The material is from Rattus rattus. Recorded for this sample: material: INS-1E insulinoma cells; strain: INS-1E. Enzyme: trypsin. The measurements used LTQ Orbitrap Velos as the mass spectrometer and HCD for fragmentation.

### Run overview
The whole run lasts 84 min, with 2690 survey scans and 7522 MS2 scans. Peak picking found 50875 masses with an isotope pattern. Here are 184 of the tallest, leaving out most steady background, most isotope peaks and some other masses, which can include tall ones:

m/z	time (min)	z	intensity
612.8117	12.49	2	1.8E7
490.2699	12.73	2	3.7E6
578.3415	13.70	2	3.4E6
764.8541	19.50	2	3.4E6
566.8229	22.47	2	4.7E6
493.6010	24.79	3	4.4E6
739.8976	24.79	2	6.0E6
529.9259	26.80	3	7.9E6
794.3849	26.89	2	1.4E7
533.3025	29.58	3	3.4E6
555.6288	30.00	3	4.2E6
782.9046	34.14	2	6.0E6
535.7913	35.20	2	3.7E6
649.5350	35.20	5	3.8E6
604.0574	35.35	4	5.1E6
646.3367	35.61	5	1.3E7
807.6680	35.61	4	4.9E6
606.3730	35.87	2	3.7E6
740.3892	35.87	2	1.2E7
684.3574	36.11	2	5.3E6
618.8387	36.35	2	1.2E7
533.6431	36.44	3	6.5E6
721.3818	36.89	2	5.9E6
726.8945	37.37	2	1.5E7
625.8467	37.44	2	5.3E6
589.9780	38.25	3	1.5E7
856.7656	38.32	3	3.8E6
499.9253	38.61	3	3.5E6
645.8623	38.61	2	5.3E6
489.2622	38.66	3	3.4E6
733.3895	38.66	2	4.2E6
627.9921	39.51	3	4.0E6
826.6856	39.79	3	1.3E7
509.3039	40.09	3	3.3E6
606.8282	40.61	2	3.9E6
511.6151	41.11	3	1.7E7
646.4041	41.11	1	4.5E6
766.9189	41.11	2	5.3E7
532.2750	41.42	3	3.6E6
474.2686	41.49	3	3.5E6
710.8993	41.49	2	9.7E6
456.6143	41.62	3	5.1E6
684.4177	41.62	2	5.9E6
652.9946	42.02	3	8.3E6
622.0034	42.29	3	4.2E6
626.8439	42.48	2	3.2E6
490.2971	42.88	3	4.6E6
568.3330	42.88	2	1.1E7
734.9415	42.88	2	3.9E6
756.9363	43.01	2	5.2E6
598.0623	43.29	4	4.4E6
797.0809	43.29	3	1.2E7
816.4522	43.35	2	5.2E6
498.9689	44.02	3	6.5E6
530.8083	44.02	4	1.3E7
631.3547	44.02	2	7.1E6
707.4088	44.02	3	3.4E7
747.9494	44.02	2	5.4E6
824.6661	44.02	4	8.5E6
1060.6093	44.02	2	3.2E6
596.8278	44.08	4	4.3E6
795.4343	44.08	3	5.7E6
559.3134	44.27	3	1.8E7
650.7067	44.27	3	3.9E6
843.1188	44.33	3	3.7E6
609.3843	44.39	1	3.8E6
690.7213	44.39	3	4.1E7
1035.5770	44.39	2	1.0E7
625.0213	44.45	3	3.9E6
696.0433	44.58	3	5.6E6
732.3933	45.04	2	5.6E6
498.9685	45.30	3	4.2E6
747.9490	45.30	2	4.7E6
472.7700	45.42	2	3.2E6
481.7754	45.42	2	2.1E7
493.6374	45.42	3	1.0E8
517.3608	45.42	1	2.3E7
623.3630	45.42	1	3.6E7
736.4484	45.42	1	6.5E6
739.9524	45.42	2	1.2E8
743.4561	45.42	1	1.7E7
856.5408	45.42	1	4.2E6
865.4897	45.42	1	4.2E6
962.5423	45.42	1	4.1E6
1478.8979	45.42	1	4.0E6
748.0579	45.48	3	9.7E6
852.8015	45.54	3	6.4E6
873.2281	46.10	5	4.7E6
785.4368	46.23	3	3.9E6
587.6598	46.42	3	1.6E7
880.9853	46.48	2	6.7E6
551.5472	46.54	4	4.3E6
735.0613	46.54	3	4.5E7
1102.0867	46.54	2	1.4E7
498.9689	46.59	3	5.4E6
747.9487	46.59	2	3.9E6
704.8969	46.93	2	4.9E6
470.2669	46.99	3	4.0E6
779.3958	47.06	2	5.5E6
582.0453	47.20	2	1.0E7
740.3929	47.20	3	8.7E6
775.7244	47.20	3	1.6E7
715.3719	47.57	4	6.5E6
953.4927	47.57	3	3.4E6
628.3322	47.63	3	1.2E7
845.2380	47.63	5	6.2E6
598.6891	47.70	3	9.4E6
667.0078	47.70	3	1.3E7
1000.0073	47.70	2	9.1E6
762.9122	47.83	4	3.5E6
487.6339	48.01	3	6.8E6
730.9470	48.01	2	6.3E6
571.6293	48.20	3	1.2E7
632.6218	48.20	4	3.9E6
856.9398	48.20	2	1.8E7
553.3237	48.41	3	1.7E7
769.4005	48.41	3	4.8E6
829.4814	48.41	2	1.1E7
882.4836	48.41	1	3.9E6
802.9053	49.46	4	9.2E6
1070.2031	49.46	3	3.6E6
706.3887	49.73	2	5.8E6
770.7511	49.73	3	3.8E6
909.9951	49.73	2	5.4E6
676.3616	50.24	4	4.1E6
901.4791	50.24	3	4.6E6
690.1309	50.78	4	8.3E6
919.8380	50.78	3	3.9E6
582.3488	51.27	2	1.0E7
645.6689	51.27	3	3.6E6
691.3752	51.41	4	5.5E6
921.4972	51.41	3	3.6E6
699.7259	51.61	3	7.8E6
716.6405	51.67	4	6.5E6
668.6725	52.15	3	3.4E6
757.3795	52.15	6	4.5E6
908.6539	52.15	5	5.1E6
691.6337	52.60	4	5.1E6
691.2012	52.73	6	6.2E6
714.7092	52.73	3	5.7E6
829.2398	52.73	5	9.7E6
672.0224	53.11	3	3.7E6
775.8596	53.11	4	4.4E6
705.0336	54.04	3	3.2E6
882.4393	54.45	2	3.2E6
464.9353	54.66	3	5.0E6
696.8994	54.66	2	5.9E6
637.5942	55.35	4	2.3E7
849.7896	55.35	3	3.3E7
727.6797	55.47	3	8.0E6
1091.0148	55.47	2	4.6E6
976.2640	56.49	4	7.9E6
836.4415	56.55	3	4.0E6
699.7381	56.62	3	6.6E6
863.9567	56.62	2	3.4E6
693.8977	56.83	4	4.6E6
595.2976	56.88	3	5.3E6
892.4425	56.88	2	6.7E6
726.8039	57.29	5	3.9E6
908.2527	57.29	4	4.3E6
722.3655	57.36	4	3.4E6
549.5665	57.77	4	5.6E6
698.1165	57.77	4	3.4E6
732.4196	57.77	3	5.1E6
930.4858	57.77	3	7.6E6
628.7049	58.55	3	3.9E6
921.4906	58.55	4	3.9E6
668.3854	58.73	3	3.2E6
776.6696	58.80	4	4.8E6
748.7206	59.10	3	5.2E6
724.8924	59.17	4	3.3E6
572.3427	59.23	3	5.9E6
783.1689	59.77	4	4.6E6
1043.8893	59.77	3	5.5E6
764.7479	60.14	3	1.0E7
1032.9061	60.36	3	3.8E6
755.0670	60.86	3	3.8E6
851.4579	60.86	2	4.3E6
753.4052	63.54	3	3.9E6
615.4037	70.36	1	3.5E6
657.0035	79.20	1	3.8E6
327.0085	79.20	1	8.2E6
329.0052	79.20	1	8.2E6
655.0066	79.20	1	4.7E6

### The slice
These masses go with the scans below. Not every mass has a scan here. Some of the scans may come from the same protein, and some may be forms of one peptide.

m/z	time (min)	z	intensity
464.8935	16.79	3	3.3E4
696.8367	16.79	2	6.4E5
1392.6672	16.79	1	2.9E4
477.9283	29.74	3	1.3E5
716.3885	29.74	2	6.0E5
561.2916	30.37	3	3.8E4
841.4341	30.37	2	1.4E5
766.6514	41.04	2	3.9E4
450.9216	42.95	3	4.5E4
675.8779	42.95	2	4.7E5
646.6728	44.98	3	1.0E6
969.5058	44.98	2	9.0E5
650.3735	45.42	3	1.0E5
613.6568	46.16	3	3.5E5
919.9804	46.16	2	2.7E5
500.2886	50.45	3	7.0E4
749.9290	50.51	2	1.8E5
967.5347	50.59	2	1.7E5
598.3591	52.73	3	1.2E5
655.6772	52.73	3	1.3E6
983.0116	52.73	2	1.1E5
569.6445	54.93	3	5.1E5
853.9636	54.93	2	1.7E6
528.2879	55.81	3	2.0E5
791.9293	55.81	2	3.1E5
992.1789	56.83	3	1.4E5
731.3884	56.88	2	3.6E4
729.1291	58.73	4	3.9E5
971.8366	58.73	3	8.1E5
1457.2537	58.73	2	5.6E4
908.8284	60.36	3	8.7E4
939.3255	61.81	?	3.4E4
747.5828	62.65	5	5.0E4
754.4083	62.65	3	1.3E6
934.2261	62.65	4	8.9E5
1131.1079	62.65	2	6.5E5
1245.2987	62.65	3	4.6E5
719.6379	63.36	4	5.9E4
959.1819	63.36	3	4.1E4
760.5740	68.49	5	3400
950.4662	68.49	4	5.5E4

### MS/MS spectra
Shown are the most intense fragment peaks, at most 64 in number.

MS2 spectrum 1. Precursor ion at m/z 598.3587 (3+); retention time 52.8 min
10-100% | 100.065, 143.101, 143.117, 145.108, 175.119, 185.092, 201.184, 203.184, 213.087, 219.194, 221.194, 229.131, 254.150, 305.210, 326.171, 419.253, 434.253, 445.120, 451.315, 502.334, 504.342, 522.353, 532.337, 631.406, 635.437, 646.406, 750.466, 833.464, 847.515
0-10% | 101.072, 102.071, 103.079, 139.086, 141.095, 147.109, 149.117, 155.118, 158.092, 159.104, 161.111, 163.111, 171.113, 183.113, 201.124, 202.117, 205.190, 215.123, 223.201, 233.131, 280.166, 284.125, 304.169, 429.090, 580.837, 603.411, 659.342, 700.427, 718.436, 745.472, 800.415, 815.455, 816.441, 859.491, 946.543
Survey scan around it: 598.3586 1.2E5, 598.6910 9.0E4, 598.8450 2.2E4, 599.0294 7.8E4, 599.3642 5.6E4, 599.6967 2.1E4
Peak identities:
- 451.315: y1
- 522.353: y2
- 635.437: y3
- 750.466: y4
- 847.515: y5
- 419.253: b1
- 532.337: b2
- 631.406: b3
- 718.436: b4
- 833.464: b5
- 946.543: b6
- 700.427: b4-H2O
- 815.455: b5-H2O
- 816.441: b5-NH3
- 504.342: a2
- 603.411: a3
- 185.092: int. PD-CO
- 213.087: int. PD
- 326.171: int. DIP
- 305.210: intact tag
Top hit: [+304.2054]-NLVSDIPDLAK[+304.2054] - 0.99
Source protein: TIAM Rac1 associated GEF 1 (Tiam1, A0ABK0LCY7, Rattus norvegicus)

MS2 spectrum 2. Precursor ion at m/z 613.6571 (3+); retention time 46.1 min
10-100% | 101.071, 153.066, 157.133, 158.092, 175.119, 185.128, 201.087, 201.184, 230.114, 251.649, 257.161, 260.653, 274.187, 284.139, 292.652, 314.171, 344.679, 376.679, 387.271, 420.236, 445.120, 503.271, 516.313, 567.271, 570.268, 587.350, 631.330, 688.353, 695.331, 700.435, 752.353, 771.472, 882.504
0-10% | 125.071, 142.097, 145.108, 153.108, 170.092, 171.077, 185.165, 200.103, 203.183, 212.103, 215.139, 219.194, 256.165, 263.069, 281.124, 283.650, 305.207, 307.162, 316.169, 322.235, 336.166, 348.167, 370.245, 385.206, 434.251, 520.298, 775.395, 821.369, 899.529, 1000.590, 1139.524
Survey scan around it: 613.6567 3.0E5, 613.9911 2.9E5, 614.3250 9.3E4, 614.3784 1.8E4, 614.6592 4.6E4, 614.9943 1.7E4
Peak identities:
- 175.119: y1
- 274.187: y2
- 387.271: y3
- 516.313: y4
- 587.350: y5
- 700.435: y6
- 771.472: y7
- 899.529: y8
- 420.236: b1
- 567.271: b2
- 695.331: b3
- 752.353: b4
- 1139.524: b8
- 158.092: y1-NH3
- 257.161: y2-NH3
- 370.245: y3-NH3
- 882.504: y8-NH3
- 503.271: b2-CH4SO
- 631.330: b3-CH4SO
- 688.353: b4-CH4SO
- 775.395: b5-CH4SO
- 821.369: b5-H2O
- 157.133: int. AL-CO
- 185.128: int. AL
- 200.103: int. QA
- 201.087: int. AE
- 212.103: int. TQ-H2O
- 230.114: int. TQ
- 256.165: int. ALA
- 314.171: int. LAE
- 385.206: int. ALAE
- 101.071: immonium Q
- 305.207: intact tag
Top hit: [+304.2054]-DM[+15.9949]QGSTQALAEIVR - 0.99
Source protein: Dystonin (Dst, A0A8I5ZQD4, Rattus norvegicus)

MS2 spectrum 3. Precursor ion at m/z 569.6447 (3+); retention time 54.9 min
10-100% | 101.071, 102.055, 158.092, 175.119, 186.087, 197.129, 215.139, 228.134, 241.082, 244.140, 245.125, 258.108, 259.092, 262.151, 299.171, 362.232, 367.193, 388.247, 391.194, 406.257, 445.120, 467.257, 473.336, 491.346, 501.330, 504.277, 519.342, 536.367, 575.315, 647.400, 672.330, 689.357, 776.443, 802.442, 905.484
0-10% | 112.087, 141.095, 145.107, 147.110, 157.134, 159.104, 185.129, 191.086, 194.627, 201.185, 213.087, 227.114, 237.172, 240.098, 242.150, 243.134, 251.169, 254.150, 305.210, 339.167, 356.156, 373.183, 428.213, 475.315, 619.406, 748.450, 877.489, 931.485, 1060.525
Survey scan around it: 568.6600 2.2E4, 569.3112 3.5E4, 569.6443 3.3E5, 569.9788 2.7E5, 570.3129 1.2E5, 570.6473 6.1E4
Peak identities:
- 175.119: y1
- 262.151: y2
- 391.194: y3
- 504.277: y4
- 575.315: y5
- 689.357: y6
- 802.442: y7
- 931.485: y8
- 1060.525: y9
- 406.257: b1
- 519.342: b2
- 647.400: b3
- 776.443: b4
- 905.484: b5
- 158.092: y1-NH3
- 244.140: y2-H2O
- 245.125: y2-NH3
- 373.183: y3-H2O
- 672.330: y6-NH3
- 501.330: b2-H2O
- 491.346: a2
- 619.406: a3
- 748.450: a4
- 877.489: a5
- 157.134: int. AL-CO
- 185.129: int. AL
- 186.087: int. NA
- 215.139: int. EI-CO
- 228.134: int. IN
- 240.098: int. QE-H2O
- 241.082: int. EE-H2O
- 242.150: int. LQ
- 243.134: int. EI
- 258.108: int. QE
- 259.092: int. EE
- 299.171: int. INA
- 428.213: int. EINA
- 101.071: immonium Q
- 102.055: immonium E
- 112.087: immonium R-NH3
- 305.210: intact tag
Top hit: [+304.2054]-TLQEEINALESR - 0.99
Source protein: Prefoldin subunit 4 (Pfdn4, M0R5N4, Rattus norvegicus)

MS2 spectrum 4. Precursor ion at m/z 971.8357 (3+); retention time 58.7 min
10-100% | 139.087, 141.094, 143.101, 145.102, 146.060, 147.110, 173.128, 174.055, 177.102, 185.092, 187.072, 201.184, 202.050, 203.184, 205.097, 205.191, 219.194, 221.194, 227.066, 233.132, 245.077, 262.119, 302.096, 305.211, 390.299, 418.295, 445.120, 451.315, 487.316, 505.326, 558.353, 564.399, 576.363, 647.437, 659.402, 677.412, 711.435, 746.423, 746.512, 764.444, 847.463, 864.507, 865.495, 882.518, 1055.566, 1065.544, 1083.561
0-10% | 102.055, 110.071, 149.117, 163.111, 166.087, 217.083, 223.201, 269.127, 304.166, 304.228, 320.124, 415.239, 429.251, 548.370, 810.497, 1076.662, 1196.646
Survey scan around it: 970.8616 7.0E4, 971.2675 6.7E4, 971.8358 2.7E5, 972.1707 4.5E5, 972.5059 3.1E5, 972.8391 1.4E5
Peak identities:
- 451.315: y1
- 564.399: y2
- 711.435: y3
- 810.497: y4
- 418.295: b1
- 505.326: b2
- 576.363: b3
- 677.412: b4
- 764.444: b5
- 865.495: b6
- 1083.561: b7
- 1196.646: b8
- 647.437: y3-CH4SO
- 746.512: y4-CH4SO
- 1076.662: y8-CH4SO
- 487.316: b2-H2O
- 558.353: b3-H2O
- 659.402: b4-H2O
- 746.423: b5-H2O
- 1065.544: b7-H2O
- 390.299: a1
- 548.370: a3
- 1055.566: a7
- 177.102: int. GF-CO
- 187.072: int. EG
- 205.097: int. GF
- 217.083: int. ED-CO
- 227.066: int. ED-H2O
- 245.077: int. ED
- 262.119: int. GFG
- 302.096: int. DEG
- 320.124: int. TW[+31.9898]
- 102.055: immonium E
- 305.211: intact tag
Top hit: [+304.2054]-LSATSTW[+31.9898]LEDEGFGATTVM[+15.9949]LK[+304.2054] - 0.90
Source protein: Hypoxia up-regulated protein 1 (Hyou1, Q63617, Rattus norvegicus)

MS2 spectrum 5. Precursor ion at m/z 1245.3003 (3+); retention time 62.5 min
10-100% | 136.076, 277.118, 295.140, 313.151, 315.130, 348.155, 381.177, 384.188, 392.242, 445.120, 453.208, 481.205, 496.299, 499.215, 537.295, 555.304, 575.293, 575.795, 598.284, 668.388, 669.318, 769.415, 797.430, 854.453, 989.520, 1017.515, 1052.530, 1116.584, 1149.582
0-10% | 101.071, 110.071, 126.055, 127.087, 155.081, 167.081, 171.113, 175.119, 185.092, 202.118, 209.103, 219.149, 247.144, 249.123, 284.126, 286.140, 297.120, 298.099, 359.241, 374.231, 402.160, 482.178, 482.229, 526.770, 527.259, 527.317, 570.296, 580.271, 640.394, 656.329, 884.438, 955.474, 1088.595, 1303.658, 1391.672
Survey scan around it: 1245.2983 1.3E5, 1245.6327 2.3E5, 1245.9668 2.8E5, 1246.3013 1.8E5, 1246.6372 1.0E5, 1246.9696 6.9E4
Peak identities:
- 175.119: y1
- 359.241: y3
- 496.299: y4
- 656.329: y5
- 769.415: y6
- 884.438: y7
- 955.474: y8
- 1052.530: y9
- 526.770: y9^2+
- 1149.582: y10
- 575.293: y10^2+
- 1303.658: y12
- 392.242: b1
- 555.304: b2
- 668.388: b3
- 797.430: b4
- 854.453: b5
- 1017.515: b6
- 1116.584: b7
- 537.295: b2-H2O
- 527.317: a2
- 640.394: a3
- 989.520: a6
- 1088.595: a7
- 127.087: int. GP-CO
- 155.081: int. GP
- 167.081: int. PS-H2O
- 171.113: int. VA
- 185.092: int. PS
- 209.103: int. HA
- 219.149: int. VF-CO
- 247.144: int. VF
- 249.123: int. FE-CO
- 277.118: int. FE
- 284.126: int. PAD
- 286.140: int. ADV
- 295.140: int. PSQ-H2O
- 298.099: int. C[+57.0215]H
- 313.151: int. PSQ
- 315.130: int. QAD
- 348.155: int. FEA
- 381.177: int. PPAD
- 384.188: int. PSQA
- 402.160: int. SQAD
- 499.215: int. PSQAD
- 598.284: int. PSQADV
- 101.071: immonium Q
- 110.071: immonium H
- 136.076: immonium Y
- 575.795: y10^2+ 13C
Top hit: [+304.2054]-SYIEGYVPSQADVAVFEAISGPPPADLC[+57.0215]HALR - 0.99
Source protein: Elongation factor 1-beta (Eef1b2, A6IPG1, Rattus norvegicus)

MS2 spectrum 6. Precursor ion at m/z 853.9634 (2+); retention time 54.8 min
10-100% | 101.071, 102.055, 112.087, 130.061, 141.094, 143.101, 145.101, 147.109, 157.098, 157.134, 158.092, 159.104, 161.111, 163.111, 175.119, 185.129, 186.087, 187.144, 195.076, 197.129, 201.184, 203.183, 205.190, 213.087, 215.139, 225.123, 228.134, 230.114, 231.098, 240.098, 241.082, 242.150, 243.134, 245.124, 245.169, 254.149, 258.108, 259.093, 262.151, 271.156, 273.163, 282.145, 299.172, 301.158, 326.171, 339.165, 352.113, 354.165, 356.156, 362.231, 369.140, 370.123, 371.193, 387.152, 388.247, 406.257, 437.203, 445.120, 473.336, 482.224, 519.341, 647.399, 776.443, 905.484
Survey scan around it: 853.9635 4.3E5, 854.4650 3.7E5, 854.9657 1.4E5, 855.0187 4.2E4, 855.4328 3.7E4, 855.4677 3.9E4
Same neutral mass as scan 3, at another charge and at about the same time. Shared peaks include scan 3's b1, b2, b3, b4, b5, y1 and y2.
Peak identities:
- 175.119: y1
- 262.151: y2
- 406.257: b1
- 519.341: b2
- 647.399: b3
- 776.443: b4
- 905.484: b5
- 158.092: y1-NH3
- 245.124: y2-NH3
- 299.172: int. INA
- 369.140: int. QEE-H2O
- 371.193: int. LQE
- 387.152: int. QEE
- 101.071: immonium Q
- 102.055: immonium E
- 112.087: immonium R-NH3
Top hit: [+304.2054]-TLQEEINALESR - 0.99
Source protein: Prefoldin subunit 4 (Pfdn4, M0R5N4, Rattus norvegicus)

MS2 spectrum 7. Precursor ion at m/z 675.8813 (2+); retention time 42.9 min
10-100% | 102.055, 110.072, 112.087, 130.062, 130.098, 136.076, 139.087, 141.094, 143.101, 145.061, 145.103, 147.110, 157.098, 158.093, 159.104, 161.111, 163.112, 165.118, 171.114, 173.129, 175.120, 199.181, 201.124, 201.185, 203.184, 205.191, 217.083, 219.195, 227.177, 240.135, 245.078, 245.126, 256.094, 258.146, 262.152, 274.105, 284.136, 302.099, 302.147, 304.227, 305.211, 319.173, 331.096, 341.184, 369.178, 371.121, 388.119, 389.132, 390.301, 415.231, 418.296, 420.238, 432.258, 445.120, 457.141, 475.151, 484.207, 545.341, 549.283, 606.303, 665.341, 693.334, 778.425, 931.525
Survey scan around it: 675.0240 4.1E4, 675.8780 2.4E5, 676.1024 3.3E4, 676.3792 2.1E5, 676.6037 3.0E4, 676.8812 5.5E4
Peak identities:
- 175.120: y1
- 262.152: y2
- 319.173: y3
- 432.258: y4
- 545.341: y5
- 931.525: y9
- 420.238: b1
- 549.283: b2
- 606.303: b3
- 693.334: b4
- 158.093: y1-NH3
- 245.126: y2-NH3
- 302.147: y3-NH3
- 415.231: y4-NH3
- 665.341: a4
- 240.135: int. GSL-H2O
- 256.094: int. EGS-H2O
- 258.146: int. GSL
- 274.105: int. EGS
- 102.055: immonium E
- 112.087: immonium R-NH3
- 305.211: intact tag
Top hit: [+304.2054]-DEGSLLLGSR - 0.99
Source protein: Leucine-rich repeat-containing protein 41 (Lrrc41, Q5M9H1, Rattus norvegicus)

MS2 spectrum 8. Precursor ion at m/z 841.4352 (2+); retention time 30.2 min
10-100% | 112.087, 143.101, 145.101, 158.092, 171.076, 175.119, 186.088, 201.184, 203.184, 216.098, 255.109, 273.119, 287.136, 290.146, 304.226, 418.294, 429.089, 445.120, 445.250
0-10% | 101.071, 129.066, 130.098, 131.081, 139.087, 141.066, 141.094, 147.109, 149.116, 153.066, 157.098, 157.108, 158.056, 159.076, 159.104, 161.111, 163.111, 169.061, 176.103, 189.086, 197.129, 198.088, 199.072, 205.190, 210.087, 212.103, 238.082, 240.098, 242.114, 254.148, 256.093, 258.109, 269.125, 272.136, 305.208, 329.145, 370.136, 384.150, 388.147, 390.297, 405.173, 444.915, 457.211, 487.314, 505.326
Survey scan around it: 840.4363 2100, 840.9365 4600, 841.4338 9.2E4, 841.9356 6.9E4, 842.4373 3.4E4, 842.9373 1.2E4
Peak identities:
- 175.119: y1
- 290.146: y2
- 405.173: y3
- 418.294: b1
- 505.326: b2
- 157.108: y1-H2O
- 158.092: y1-NH3
- 272.136: y2-H2O
- 273.119: y2-NH3
- 388.147: y3-NH3
- 487.314: b2-H2O
- 269.125: int. ANT-H2O
- 287.136: int. ANT
- 101.071: immonium Q
- 112.087: immonium R-NH3
- 305.208: intact tag
Top hit: [+304.2054]-LSTSANTGQIDDR - 0.90
Source protein: Solute carrier family 41 member 3 (Slc41a3, Q3SWT5, Rattus norvegicus)

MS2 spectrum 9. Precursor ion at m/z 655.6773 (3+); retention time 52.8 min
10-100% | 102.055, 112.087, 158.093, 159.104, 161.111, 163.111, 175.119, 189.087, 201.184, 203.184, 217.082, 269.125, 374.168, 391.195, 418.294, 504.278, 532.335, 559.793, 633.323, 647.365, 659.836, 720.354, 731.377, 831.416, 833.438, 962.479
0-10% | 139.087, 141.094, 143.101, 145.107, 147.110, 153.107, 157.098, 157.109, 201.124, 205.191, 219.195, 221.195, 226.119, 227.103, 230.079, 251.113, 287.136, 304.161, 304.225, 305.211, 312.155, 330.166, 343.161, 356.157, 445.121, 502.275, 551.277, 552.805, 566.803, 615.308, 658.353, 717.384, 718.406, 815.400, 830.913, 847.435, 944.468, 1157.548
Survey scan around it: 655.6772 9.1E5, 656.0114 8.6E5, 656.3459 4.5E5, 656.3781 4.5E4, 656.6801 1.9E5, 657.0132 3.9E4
Peak identities:
- 175.119: y1
- 304.161: y2
- 391.195: y3
- 504.278: y4
- 633.323: y5
- 720.354: y6
- 833.438: y7
- 962.479: y8
- 559.793: y9^2+
- 659.836: y11^2+
- 418.294: b1
- 532.335: b2
- 647.365: b3
- 718.406: b4
- 847.435: b5
- 502.275: b6^2+
- 566.803: b7^2+
- 731.377: b10^2+
- 157.109: y1-H2O
- 158.093: y1-NH3
- 287.136: y2-NH3
- 374.168: y3-NH3
- 615.308: y5-H2O
- 944.468: y8-H2O
- 551.277: y9-NH3^2+
- 658.353: b9-NH3^2+
- 189.087: int. SE-CO
- 201.124: int. LS
- 217.082: int. SE
- 230.079: int. ND
- 312.155: int. ELS-H2O
- 330.166: int. ELS
- 102.055: immonium E
- 112.087: immonium R-NH3
- 305.211: intact tag
Top hit: [+304.2054]-LNDAERELSEISER - 0.99
Source protein: Solute carrier family 4 member 1 adaptor protein (Slc4a1ap, A0A8I6A1K0, Rattus norvegicus)

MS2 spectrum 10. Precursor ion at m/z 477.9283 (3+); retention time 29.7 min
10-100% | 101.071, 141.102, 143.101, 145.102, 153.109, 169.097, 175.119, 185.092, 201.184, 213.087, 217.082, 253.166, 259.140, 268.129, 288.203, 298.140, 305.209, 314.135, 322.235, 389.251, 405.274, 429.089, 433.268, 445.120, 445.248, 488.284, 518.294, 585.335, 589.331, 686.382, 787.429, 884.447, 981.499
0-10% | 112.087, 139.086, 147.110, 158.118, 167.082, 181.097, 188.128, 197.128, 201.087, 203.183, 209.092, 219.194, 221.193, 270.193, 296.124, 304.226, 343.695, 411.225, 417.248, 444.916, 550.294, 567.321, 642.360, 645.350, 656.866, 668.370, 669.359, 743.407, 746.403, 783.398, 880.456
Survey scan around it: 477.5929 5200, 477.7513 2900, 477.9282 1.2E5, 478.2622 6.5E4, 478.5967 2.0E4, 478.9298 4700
Peak identities:
- 389.251: y3
- 518.294: y4
- 589.331: y5
- 686.382: y6
- 343.695: y6^2+
- 787.429: y7
- 433.268: b1
- 645.350: b3
- 746.403: b4
- 656.866: b9^2+
- 259.140: y2-NH3
- 668.370: y6-H2O
- 669.359: y6-NH3
- 884.447: y8-H2O
- 981.499: y9-H2O
- 405.274: a1
- 296.124: int. PDT-H2O
- 298.140: int. PAE
- 314.135: int. PDT
- 411.225: int. PAEL
- 567.321: int. PAELR
- 101.071: immonium Q
- 112.087: immonium R-NH3
- 305.209: intact tag
Top hit: [+304.2054]-QPDTPAELRT - 0.99
Source protein: Maleylacetoacetate isomerase (Gstz1, P57113, Rattus norvegicus)

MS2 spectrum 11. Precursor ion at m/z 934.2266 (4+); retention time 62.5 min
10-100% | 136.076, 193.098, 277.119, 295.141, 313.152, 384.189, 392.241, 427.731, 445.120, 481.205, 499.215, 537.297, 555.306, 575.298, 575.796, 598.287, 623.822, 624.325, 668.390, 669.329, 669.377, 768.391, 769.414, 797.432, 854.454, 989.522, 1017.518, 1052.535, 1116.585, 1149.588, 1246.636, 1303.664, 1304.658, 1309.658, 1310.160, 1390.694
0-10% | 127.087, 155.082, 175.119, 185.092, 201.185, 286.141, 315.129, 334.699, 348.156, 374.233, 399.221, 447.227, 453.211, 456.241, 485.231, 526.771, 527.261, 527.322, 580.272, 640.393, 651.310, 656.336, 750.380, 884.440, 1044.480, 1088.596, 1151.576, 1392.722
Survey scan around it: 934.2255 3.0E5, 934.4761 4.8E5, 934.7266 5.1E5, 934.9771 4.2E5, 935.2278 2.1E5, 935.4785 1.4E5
The same neutral mass as scan 5, at another charge and at about the same time. Recurring here: that scan's y5, y6, y7, y9, y9^2+, y10, y10^2+ and y12.
Peak identities:
- 175.119: y1
- 656.336: y5
- 769.414: y6
- 884.440: y7
- 1052.535: y9
- 526.771: y9^2+
- 1149.588: y10
- 575.298: y10^2+
- 1246.636: y11
- 623.822: y11^2+
- 1303.664: y12
- 1390.694: y13
- 1309.658: y25^2+
- 392.241: b1
- 555.306: b2
- 668.390: b3
- 797.432: b4
- 854.454: b5
- 1017.518: b6
- 1116.585: b7
- 537.297: b2-H2O
- 527.322: a2
- 640.393: a3
- 989.522: a6
- 1088.596: a7
- 127.087: int. GP-CO
- 155.082: int. GP
- 185.092: int. PS
- 277.119: int. FE
- 286.141: int. ADV
- 295.141: int. PSQ-H2O
- 313.152: int. PSQ
- 315.129: int. QAD
- 348.156: int. FEA
- 384.189: int. PSQA
- 447.227: int. YVPS
- 499.215: int. PSQAD
- 598.287: int. PSQADV
- 136.076: immonium Y
- 575.796: y10^2+ 13C
- 624.325: y11^2+ 13C
- 1304.658: y12 13C
- 1310.160: y25^2+ 13C
Top hit: [+304.2054]-SYIEGYVPSQADVAVFEAISGPPPADLC[+57.0215]HALR - 0.99
Source protein: Elongation factor 1-beta (Eef1b2, A6IPG1, Rattus norvegicus)

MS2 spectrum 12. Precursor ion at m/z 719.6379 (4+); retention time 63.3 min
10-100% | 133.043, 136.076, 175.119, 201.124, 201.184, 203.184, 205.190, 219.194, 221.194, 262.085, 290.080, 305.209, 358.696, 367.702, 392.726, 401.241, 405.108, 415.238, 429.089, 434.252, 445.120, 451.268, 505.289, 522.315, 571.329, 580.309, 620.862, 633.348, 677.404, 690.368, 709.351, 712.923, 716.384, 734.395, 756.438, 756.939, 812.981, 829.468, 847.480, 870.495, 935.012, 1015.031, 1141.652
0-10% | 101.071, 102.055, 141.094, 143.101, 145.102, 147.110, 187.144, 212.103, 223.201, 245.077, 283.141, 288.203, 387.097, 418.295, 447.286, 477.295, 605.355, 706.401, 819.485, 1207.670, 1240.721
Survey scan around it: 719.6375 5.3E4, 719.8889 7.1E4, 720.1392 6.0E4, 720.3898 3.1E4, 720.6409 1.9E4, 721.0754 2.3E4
Peak identities:
- 175.119: y1
- 288.203: y2
- 451.268: y3
- 580.309: y4
- 709.351: y5
- 1141.652: y6
- 571.329: y6^2+
- 1240.721: y7
- 620.862: y7^2+
- 677.404: y8^2+
- 712.923: y9^2+
- 756.438: y10^2+
- 812.981: y11^2+
- 870.495: y12^2+
- 935.012: y13^2+
- 1015.031: y14^2+
- 434.252: b1
- 505.289: b2
- 633.348: b3
- 734.395: b4
- 847.480: b5
- 716.384: b4-H2O
- 829.468: b5-H2O
- 477.295: a2
- 605.355: a3
- 706.401: a4
- 819.485: a5
- 201.124: int. LS
- 245.077: int. ED
- 262.085: int. C[+57.0215]E-CO
- 290.080: int. C[+57.0215]E
- 387.097: int. C[+57.0215]ED-H2O
- 405.108: int. C[+57.0215]ED
- 101.071: immonium Q
- 102.055: immonium E
- 133.043: immonium C(cam)
- 136.076: immonium Y
- 305.209: intact tag
- 756.939: y10^2+ 13C
Top hit: [+304.2054]-EAQTLC[+57.0215]EDLSALVK[+304.2054]EEYLR - 0.99
Source protein: Dystonin (Dst, A0A8I5ZQD4, Rattus norvegicus)

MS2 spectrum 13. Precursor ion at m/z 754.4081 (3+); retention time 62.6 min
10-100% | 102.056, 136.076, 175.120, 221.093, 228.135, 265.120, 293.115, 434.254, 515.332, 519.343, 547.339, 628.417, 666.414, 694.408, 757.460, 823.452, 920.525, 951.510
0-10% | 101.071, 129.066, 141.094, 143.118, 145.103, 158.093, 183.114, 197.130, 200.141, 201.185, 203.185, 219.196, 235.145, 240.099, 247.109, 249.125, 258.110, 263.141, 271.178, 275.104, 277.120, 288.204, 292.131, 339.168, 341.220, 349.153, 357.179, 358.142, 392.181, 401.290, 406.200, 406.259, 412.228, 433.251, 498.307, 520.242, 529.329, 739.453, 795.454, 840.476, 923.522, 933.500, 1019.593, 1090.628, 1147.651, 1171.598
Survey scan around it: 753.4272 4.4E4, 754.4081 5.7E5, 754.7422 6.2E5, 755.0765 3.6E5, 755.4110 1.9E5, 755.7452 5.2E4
Peak identities:
- 175.120: y1
- 288.204: y2
- 401.290: y3
- 515.332: y4
- 628.417: y5
- 757.460: y6
- 920.525: y7
- 1019.593: y8
- 1090.628: y9
- 1147.651: y10
- 434.254: b1
- 547.339: b2
- 694.408: b3
- 823.452: b4
- 951.510: b5
- 1171.598: b7
- 158.093: y1-NH3
- 271.178: y2-NH3
- 498.307: y4-NH3
- 739.453: y6-H2O
- 529.329: b2-H2O
- 933.500: b5-H2O
- 406.259: a1
- 519.343: a2
- 666.414: a3
- 795.454: a4
- 923.522: a5
- 129.066: int. GA
- 200.141: int. IN-CO
- 221.093: int. YG
- 228.135: int. IN
- 235.145: int. VY-CO
- 240.099: int. EQ-H2O
- 249.125: int. FE-CO
- 258.110: int. EQ
- 263.141: int. VY
- 265.120: int. YE-CO
- 275.104: int. YE-H2O
- 277.120: int. FE
- 292.131: int. QY
- 293.115: int. YE
- 339.168: int. EIN-H2O
- 341.220: int. INI
- 349.153: int. QYG
- 357.179: int. EIN
- 392.181: int. VYE
- 406.200: int. YEI
- 520.242: int. YEIN
- 101.071: immonium Q
- 102.056: immonium E
- 136.076: immonium Y
Top hit: [+304.2054]-ELFEQYGAVYEINILR - 0.99
Source protein: CUGBP Elav-like family member 1 (Celf1, Q4QQT3, Rattus norvegicus)

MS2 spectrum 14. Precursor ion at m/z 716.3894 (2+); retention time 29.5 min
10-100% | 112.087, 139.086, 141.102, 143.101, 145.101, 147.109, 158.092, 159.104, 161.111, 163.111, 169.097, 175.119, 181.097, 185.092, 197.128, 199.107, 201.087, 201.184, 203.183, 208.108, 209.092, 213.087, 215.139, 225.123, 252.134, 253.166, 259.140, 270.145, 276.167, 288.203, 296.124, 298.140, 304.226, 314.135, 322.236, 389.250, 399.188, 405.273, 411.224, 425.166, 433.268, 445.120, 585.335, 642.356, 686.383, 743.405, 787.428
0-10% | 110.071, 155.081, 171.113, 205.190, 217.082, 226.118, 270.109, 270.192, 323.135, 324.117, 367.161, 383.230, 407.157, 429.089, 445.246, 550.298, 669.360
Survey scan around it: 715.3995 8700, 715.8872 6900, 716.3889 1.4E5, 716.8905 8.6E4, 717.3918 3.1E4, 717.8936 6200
Same neutral mass as scan 10, at another charge and at about the same time. Recurring here: scan 10's b1, y3, y6 and y7.
Peak identities:
- 276.167: y2
- 389.250: y3
- 686.383: y6
- 787.428: y7
- 433.268: b1
- 259.140: y2-NH3
- 669.360: y6-NH3
- 405.273: a1
- 112.087: immonium R-NH3
Top hit: [+304.2054]-QPDTPAELRT - 0.90
Source protein: Maleylacetoacetate isomerase (Gstz1, P57113, Rattus norvegicus)

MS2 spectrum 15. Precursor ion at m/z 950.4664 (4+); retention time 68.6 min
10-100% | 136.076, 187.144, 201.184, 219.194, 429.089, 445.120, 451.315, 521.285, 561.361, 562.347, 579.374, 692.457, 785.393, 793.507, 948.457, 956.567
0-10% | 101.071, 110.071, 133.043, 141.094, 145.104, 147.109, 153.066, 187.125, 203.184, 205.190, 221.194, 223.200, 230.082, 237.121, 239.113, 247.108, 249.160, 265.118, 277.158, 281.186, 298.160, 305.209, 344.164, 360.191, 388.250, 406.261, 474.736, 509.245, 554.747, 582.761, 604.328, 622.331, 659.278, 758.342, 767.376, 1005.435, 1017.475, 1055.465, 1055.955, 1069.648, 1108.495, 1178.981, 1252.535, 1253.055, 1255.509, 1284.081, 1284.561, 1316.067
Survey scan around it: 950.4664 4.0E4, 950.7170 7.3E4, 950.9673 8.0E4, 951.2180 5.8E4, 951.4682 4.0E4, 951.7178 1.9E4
Peak identities:
- 451.315: y1
- 579.374: y2
- 692.457: y3
- 793.507: y4
- 956.567: y5
- 1069.648: y6
- 406.261: b1
- 521.285: b2
- 622.331: b3
- 785.393: b4
- 948.457: b5
- 1108.495: b6
- 1255.509: b7
- 1055.465: b14^2+
- 1316.067: b18^2+
- 561.361: y2-H2O
- 562.347: y2-NH3
- 388.250: y4-H2O^2+
- 604.328: b3-H2O
- 767.376: b4-H2O
- 237.121: int. TY-CO
- 239.113: int. HT
- 247.108: int. TY-H2O
- 249.160: int. IY-CO
- 265.118: int. TY
- 277.158: int. IY
- 101.071: immonium Q
- 110.071: immonium H
- 133.043: immonium C(cam)
- 136.076: immonium Y
- 305.209: intact tag
- 1055.955: b14^2+ 13C
Top hit: [+304.2054]-TDTYYC[+57.0215]M[+15.9949]LFNDEVHTYEQVIYTLQK[+304.2054] - 0.99
Source protein: E3 ubiquitin-protein ligase (Ubr2, D5MTH0, Rattus norvegicus)

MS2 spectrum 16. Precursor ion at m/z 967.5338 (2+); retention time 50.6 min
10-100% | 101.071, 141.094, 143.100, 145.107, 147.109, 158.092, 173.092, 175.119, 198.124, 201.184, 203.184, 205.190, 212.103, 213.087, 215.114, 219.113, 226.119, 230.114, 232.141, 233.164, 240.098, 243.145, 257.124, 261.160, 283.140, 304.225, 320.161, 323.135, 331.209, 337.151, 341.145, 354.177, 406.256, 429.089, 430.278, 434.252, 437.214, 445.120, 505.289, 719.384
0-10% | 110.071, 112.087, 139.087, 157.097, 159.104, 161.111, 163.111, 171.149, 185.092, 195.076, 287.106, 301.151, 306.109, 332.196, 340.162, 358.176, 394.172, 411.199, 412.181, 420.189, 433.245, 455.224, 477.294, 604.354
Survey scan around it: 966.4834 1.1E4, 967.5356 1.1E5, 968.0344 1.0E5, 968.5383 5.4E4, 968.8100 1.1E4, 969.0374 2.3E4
Peak identities:
- 175.119: y1
- 232.141: y2
- 331.209: y3
- 430.278: y4
- 434.252: b1
- 505.289: b2
- 604.354: b3
- 719.384: b4
- 158.092: y1-NH3
- 215.114: y2-NH3
- 406.256: a1
- 477.294: a2
- 283.140: int. QTA-H2O
- 301.151: int. QTA
- 320.161: int. TAF
- 332.196: int. AFI
- 340.162: int. QQT-H2O
- 341.145: int. DPQ
- 354.177: int. PQQ
- 358.176: int. QQT
- 433.245: int. TAFI
- 455.224: int. PQQT
- 101.071: immonium Q
- 112.087: immonium R-NH3
Top hit: [+304.2054]-EAVDPQQTAFIVVGR - 0.99
Source protein: Phosphoacetylglucosamine mutase (Pgm3, A6I1U8, Rattus norvegicus)

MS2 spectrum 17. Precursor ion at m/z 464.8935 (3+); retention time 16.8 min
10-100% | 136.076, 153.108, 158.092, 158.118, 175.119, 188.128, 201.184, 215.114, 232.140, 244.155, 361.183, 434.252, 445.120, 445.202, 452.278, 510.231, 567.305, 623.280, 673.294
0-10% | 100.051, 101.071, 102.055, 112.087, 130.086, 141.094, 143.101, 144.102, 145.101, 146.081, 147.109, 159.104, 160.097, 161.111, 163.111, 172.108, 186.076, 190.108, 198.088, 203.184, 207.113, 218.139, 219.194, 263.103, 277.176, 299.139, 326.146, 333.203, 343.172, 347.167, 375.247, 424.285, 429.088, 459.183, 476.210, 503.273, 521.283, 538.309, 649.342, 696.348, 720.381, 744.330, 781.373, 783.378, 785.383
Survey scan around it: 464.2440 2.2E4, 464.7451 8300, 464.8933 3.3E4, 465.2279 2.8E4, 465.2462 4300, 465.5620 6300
Peak identities:
- 175.119: y1
- 232.140: y2
- 347.167: y3
- 510.231: y4
- 673.294: y5
- 744.330: y6
- 434.252: b1
- 521.283: b2
- 649.342: b3
- 720.381: b4
- 158.092: y1-NH3
- 215.114: y2-NH3
- 503.273: b2-H2O
- 101.071: immonium Q
- 102.055: immonium E
- 112.087: immonium R-NH3
- 136.076: immonium Y
Top hit: [+304.2054]-ESQAYYDGR - 0.99
Source protein: Major prion protein (Prnp, P13852, Rattus norvegicus)

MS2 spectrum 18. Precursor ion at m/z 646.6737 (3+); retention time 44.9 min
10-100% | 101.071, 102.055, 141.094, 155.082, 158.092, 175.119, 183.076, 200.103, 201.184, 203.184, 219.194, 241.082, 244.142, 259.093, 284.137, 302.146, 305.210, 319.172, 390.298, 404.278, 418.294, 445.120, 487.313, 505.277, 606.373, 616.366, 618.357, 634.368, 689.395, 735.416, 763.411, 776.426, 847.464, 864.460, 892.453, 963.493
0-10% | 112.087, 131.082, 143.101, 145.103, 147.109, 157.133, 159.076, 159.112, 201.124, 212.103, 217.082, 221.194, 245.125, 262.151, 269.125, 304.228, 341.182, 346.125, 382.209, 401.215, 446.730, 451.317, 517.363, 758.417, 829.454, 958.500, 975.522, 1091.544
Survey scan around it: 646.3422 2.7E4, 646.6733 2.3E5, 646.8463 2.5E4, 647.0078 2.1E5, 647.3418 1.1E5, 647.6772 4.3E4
Peak identities:
- 175.119: y1
- 262.151: y2
- 319.172: y3
- 505.277: y5
- 618.357: y6
- 689.395: y7
- 776.426: y8
- 847.464: y9
- 975.522: y10
- 418.294: b1
- 634.368: b3
- 763.411: b4
- 892.453: b5
- 963.493: b6
- 1091.544: b7
- 158.092: y1-NH3
- 244.142: y2-H2O
- 245.125: y2-NH3
- 302.146: y3-NH3
- 401.215: y4-NH3
- 758.417: y8-H2O
- 829.454: y9-H2O
- 958.500: y10-NH3
- 487.313: b2-H2O
- 616.366: b3-H2O
- 390.298: a1
- 606.373: a3
- 735.416: a4
- 864.460: a5
- 131.082: int. AS-CO
- 159.076: int. AS
- 200.103: int. AQ
- 201.124: int. IS
- 217.082: int. SE
- 241.082: int. EE-H2O
- 259.093: int. EE
- 346.125: int. SEE
- 101.071: immonium Q
- 102.055: immonium E
- 112.087: immonium R-NH3
- 305.210: intact tag
Top hit: [+304.2054]-LSEEEAQASAISVGSR - 0.99
Source protein: Tubulin-folding cofactor B (Tbcb, Q1RP74, Rattus norvegicus)

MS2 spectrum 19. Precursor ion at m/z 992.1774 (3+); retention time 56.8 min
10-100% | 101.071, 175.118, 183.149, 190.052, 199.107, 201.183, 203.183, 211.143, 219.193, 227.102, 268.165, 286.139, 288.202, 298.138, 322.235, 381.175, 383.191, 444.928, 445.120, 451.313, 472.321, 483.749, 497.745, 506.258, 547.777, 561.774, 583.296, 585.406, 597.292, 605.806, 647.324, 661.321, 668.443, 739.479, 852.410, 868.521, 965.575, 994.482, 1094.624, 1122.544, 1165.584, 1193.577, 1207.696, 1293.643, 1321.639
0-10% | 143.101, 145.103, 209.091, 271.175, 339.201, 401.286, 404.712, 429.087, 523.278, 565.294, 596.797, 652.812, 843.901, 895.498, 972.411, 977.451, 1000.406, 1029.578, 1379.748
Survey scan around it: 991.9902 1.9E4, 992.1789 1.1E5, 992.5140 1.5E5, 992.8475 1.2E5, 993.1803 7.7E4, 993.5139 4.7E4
Peak identities:
- 175.118: y1
- 288.202: y2
- 401.286: y3
- 472.321: y4
- 585.406: y5
- 1029.578: y9
- 523.278: b1
- 404.712: b3^2+
- 994.482: b5
- 497.745: b5^2+
- 1122.544: b6
- 561.774: b6^2+
- 1193.577: b7
- 597.292: b7^2+
- 1321.639: b8
- 661.321: b8^2+
- 852.410: b12^2+
- 271.175: y2-NH3
- 668.443: y6-CH4SO
- 739.479: y7-CH4SO
- 868.521: y8-CH4SO
- 965.575: y9-CH4SO
- 1094.624: y10-CH4SO
- 1207.696: y11-CH4SO
- 1379.748: y13-CH4SO
- 977.451: b5-NH3
- 652.812: b8-NH3^2+
- 843.901: b12-NH3^2+
- 1165.584: a7
- 1293.643: a8
- 268.165: int. PLG
- 286.139: int. LGD
- 298.138: int. PEA
- 339.201: int. QPL
- 383.191: int. PLGD
- 101.071: immonium Q
Top hit: [+304.2054]-W[+31.9898]REGEQAQPLGDLEPEAM[+15.9949]LAILR - 0.80 or [+304.2054]-W[+31.9898]REGEQAQPLGDLEP[+15.9949]EAMLAILR - 0.10
Source protein: Integrator complex assembly factor BRAT1 (Brat1, D3ZSM9, Rattus norvegicus)

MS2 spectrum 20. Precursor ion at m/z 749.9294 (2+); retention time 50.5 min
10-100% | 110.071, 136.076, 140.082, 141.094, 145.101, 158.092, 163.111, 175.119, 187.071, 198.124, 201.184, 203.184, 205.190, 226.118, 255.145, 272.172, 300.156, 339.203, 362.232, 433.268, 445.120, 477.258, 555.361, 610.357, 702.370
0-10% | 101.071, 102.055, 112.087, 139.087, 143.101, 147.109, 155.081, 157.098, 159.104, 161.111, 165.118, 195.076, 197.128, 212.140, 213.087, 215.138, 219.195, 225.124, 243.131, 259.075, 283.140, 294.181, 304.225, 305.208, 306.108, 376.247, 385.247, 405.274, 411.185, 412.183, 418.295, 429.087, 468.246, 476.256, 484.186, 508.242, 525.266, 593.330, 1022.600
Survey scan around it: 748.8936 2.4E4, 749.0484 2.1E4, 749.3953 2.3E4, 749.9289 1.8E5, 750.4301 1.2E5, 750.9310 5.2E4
Peak identities:
- 175.119: y1
- 272.172: y2
- 555.361: y5
- 1022.600: y9
- 362.232: b1
- 477.258: b2
- 702.370: b4
- 158.092: y1-NH3
- 255.145: y2-NH3
- 300.156: int. LEG
- 339.203: int. PQL
- 468.246: int. PQLE
- 525.266: int. PQLEG
- 101.071: immonium Q
- 102.055: immonium E
- 112.087: immonium R-NH3
- 305.208: intact tag
Top hit: [+304.2054]-GDPQLEGLIPR - 0.99
Source protein: Kinesin-like protein KIFC1 (Kifc1, Q5XI63, Rattus norvegicus)

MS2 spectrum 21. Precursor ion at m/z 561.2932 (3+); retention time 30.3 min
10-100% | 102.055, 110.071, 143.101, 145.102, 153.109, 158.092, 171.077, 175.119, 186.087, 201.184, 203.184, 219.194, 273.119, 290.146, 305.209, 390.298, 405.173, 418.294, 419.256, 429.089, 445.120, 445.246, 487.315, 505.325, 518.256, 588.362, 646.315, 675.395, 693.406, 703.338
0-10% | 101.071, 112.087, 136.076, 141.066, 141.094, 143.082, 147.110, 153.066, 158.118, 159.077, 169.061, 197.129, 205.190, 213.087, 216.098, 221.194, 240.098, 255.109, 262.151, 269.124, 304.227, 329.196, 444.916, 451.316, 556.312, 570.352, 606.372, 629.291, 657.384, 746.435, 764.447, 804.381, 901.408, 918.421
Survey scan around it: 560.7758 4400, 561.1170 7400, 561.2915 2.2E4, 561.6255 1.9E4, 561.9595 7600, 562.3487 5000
The same neutral mass as scan 8, at another charge and at about the same time. Recurring here: scan 8's b1, b2, y1, y2 and y3.
Peak identities:
- 175.119: y1
- 290.146: y2
- 405.173: y3
- 518.256: y4
- 646.315: y5
- 703.338: y6
- 804.381: y7
- 918.421: y8
- 418.294: b1
- 505.325: b2
- 606.372: b3
- 693.406: b4
- 764.447: b5
- 158.092: y1-NH3
- 273.119: y2-NH3
- 629.291: y5-NH3
- 901.408: y8-NH3
- 487.315: b2-H2O
- 588.362: b3-H2O
- 675.395: b4-H2O
- 746.435: b5-H2O
- 390.298: a1
- 141.066: int. SA-H2O
- 159.077: int. SA
- 186.087: int. AN
- 216.098: int. NT
- 101.071: immonium Q
- 112.087: immonium R-NH3
- 305.209: intact tag
Top hit: [+304.2054]-LSTSANTGQIDDR - 0.99
Source protein: Solute carrier family 41 member 3 (Slc41a3, Q3SWT5, Rattus norvegicus)

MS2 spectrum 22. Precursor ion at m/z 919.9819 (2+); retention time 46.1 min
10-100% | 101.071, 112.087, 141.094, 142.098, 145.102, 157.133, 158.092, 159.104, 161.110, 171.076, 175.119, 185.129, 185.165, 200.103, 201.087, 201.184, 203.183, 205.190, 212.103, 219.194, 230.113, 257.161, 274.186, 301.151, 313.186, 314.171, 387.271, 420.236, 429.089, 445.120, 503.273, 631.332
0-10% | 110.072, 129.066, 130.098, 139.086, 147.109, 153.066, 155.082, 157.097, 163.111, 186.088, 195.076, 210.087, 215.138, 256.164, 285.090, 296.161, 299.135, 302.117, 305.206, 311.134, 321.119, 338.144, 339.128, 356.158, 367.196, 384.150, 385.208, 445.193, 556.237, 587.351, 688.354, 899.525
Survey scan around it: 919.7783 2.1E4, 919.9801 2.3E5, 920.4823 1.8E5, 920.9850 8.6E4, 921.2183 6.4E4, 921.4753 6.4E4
Same neutral mass as scan 2, in a different charge state and at about the same time. Shared peaks include that scan's b1, y1, y2, y3, y5 and y8.
Peak identities:
- 175.119: y1
- 274.186: y2
- 387.271: y3
- 587.351: y5
- 899.525: y8
- 420.236: b1
- 158.092: y1-NH3
- 257.161: y2-NH3
- 503.273: b2-CH4SO
- 631.332: b3-CH4SO
- 688.354: b4-CH4SO
- 256.164: int. ALA
- 296.161: int. LAE-H2O
- 301.151: int. TQA
- 313.186: int. QAL
- 314.171: int. LAE
- 385.208: int. ALAE
- 101.071: immonium Q
- 112.087: immonium R-NH3
- 305.206: intact tag
Top hit: [+304.2054]-DM[+15.9949]QGSTQALAEIVR - 0.90
Source protein: Dystonin (Dst, A0A8I5ZQD4, Rattus norvegicus)

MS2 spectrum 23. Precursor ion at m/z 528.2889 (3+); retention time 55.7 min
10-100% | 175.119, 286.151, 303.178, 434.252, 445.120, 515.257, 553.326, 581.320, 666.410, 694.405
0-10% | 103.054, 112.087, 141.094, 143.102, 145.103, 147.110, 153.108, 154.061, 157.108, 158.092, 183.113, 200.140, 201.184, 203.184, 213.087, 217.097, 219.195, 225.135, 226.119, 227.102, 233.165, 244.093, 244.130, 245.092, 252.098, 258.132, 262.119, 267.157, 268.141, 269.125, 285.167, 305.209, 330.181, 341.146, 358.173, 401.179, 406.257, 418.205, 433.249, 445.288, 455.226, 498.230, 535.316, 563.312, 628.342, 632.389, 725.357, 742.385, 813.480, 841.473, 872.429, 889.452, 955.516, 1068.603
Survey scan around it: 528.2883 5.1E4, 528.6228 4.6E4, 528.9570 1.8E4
Peak identities:
- 175.119: y1
- 303.178: y2
- 418.205: y3
- 515.257: y4
- 258.132: y4^2+
- 628.342: y5
- 742.385: y6
- 889.452: y7
- 434.252: b1
- 581.320: b2
- 694.405: b3
- 841.473: b4
- 955.516: b5
- 1068.603: b6
- 157.108: y1-H2O
- 158.092: y1-NH3
- 285.167: y2-H2O
- 286.151: y2-NH3
- 401.179: y3-NH3
- 498.230: y4-NH3
- 725.357: y6-NH3
- 872.429: y7-NH3
- 563.312: b2-H2O
- 406.257: a1
- 553.326: a2
- 666.410: a3
- 813.480: a4
- 213.087: int. PD
- 244.093: int. DQ
- 262.119: int. FN
- 341.146: int. PDQ
- 112.087: immonium R-NH3
- 305.209: intact tag
Top hit: [+304.2054]-EFLFNLPDQR - 0.99
Source protein: a variant or close relative of ATPase family AAA domain-containing protein 2 (Atad2, A0A8I5ZNS1, Rattus norvegicus)

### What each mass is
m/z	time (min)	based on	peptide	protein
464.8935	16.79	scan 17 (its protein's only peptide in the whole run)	[+304.2054]-ESQAYYDGR	Prnp (rests on one peptide)
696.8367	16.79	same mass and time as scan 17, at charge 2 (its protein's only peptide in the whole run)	[+304.2054]-ESQAYYDGR	Prnp (rests on one peptide)
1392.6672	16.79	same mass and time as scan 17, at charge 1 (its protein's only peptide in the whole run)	[+304.2054]-ESQAYYDGR	Prnp (rests on one peptide)
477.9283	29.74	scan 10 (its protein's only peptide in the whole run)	[+304.2054]-QPDTPAELRT	Gstz1 (rests on one peptide)
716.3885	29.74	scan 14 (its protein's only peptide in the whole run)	[+304.2054]-QPDTPAELRT	Gstz1 (rests on one peptide)
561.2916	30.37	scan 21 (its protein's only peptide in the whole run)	[+304.2054]-LSTSANTGQIDDR	Slc41a3 (rests on one peptide)
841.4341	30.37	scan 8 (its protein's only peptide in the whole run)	[+304.2054]-LSTSANTGQIDDR	Slc41a3 (rests on one peptide)
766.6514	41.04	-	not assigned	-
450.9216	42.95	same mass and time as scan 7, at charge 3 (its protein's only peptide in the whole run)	[+304.2054]-DEGSLLLGSR	Lrrc41 (rests on one peptide)
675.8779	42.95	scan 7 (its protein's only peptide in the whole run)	[+304.2054]-DEGSLLLGSR	Lrrc41 (rests on one peptide)
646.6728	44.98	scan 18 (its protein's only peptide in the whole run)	[+304.2054]-LSEEEAQASAISVGSR	Tbcb (rests on one peptide)
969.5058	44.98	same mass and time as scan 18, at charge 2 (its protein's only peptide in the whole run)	[+304.2054]-LSEEEAQASAISVGSR	Tbcb (rests on one peptide)
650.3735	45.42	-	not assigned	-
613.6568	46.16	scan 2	[+304.2054]-DM[+15.9949]QGSTQALAEIVR	Dst
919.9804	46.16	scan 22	[+304.2054]-DM[+15.9949]QGSTQALAEIVR	Dst
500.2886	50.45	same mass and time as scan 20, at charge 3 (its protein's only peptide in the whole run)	[+304.2054]-GDPQLEGLIPR	Kifc1 (rests on one peptide)
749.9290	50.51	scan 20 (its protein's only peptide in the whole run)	[+304.2054]-GDPQLEGLIPR	Kifc1 (rests on one peptide)
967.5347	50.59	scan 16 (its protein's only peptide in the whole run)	[+304.2054]-EAVDPQQTAFIVVGR	Pgm3 (rests on one peptide)
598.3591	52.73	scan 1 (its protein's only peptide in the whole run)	[+304.2054]-NLVSDIPDLAK[+304.2054]	Tiam1 (rests on one peptide)
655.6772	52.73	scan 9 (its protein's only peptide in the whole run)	[+304.2054]-LNDAERELSEISER	Slc4a1ap (rests on one peptide)
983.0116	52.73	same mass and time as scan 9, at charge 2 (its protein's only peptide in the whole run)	[+304.2054]-LNDAERELSEISER	Slc4a1ap (rests on one peptide)
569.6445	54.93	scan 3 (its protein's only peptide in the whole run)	[+304.2054]-TLQEEINALESR	Pfdn4 (rests on one peptide)
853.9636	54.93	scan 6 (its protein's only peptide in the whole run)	[+304.2054]-TLQEEINALESR	Pfdn4 (rests on one peptide)
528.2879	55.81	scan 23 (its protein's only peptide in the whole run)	[+304.2054]-EFLFNLPDQR	a variant or close relative of Atad2 (rests on one peptide)
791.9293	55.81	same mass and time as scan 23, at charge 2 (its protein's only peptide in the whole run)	[+304.2054]-EFLFNLPDQR	a variant or close relative of Atad2 (rests on one peptide)
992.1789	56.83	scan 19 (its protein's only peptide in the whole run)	[+304.2054]-W[+31.9898]REGEQAQPLGDLEPEAM[+15.9949]LAILR (site uncertain)	Brat1 (rests on one peptide)
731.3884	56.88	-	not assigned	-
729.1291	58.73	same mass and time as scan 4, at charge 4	[+304.2054]-LSATSTW[+31.9898]LEDEGFGATTVM[+15.9949]LK[+304.2054]	Hyou1
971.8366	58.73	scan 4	[+304.2054]-LSATSTW[+31.9898]LEDEGFGATTVM[+15.9949]LK[+304.2054]	Hyou1
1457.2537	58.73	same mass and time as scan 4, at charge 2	[+304.2054]-LSATSTW[+31.9898]LEDEGFGATTVM[+15.9949]LK[+304.2054]	Hyou1
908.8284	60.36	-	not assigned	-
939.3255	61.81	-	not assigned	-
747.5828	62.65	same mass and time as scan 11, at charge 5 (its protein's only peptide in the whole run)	[+304.2054]-SYIEGYVPSQADVAVFEAISGPPPADLC[+57.0215]HALR	Eef1b2 (rests on one peptide)
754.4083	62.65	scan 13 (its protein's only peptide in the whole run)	[+304.2054]-ELFEQYGAVYEINILR	Celf1 (rests on one peptide)
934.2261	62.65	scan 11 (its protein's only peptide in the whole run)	[+304.2054]-SYIEGYVPSQADVAVFEAISGPPPADLC[+57.0215]HALR	Eef1b2 (rests on one peptide)
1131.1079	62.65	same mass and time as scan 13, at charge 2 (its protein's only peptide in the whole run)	[+304.2054]-ELFEQYGAVYEINILR	Celf1 (rests on one peptide)
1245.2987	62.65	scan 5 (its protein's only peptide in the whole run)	[+304.2054]-SYIEGYVPSQADVAVFEAISGPPPADLC[+57.0215]HALR	Eef1b2 (rests on one peptide)
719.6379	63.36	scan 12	[+304.2054]-EAQTLC[+57.0215]EDLSALVK[+304.2054]EEYLR	Dst
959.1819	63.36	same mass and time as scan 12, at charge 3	[+304.2054]-EAQTLC[+57.0215]EDLSALVK[+304.2054]EEYLR	Dst
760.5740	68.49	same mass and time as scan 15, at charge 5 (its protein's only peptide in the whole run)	[+304.2054]-TDTYYC[+57.0215]M[+15.9949]LFNDEVHTYEQVIYTLQK[+304.2054]	Ubr2 (rests on one peptide)
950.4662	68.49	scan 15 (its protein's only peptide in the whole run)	[+304.2054]-TDTYYC[+57.0215]M[+15.9949]LFNDEVHTYEQVIYTLQK[+304.2054]	Ubr2 (rests on one peptide)

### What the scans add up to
- Scans 2, 12 and 22: 2 peptides of Dystonin (Dst, A0A8I5ZQD4, Rattus norvegicus). These scans cover residues 3780-3793 and 4888-4906 of its 7701 residues.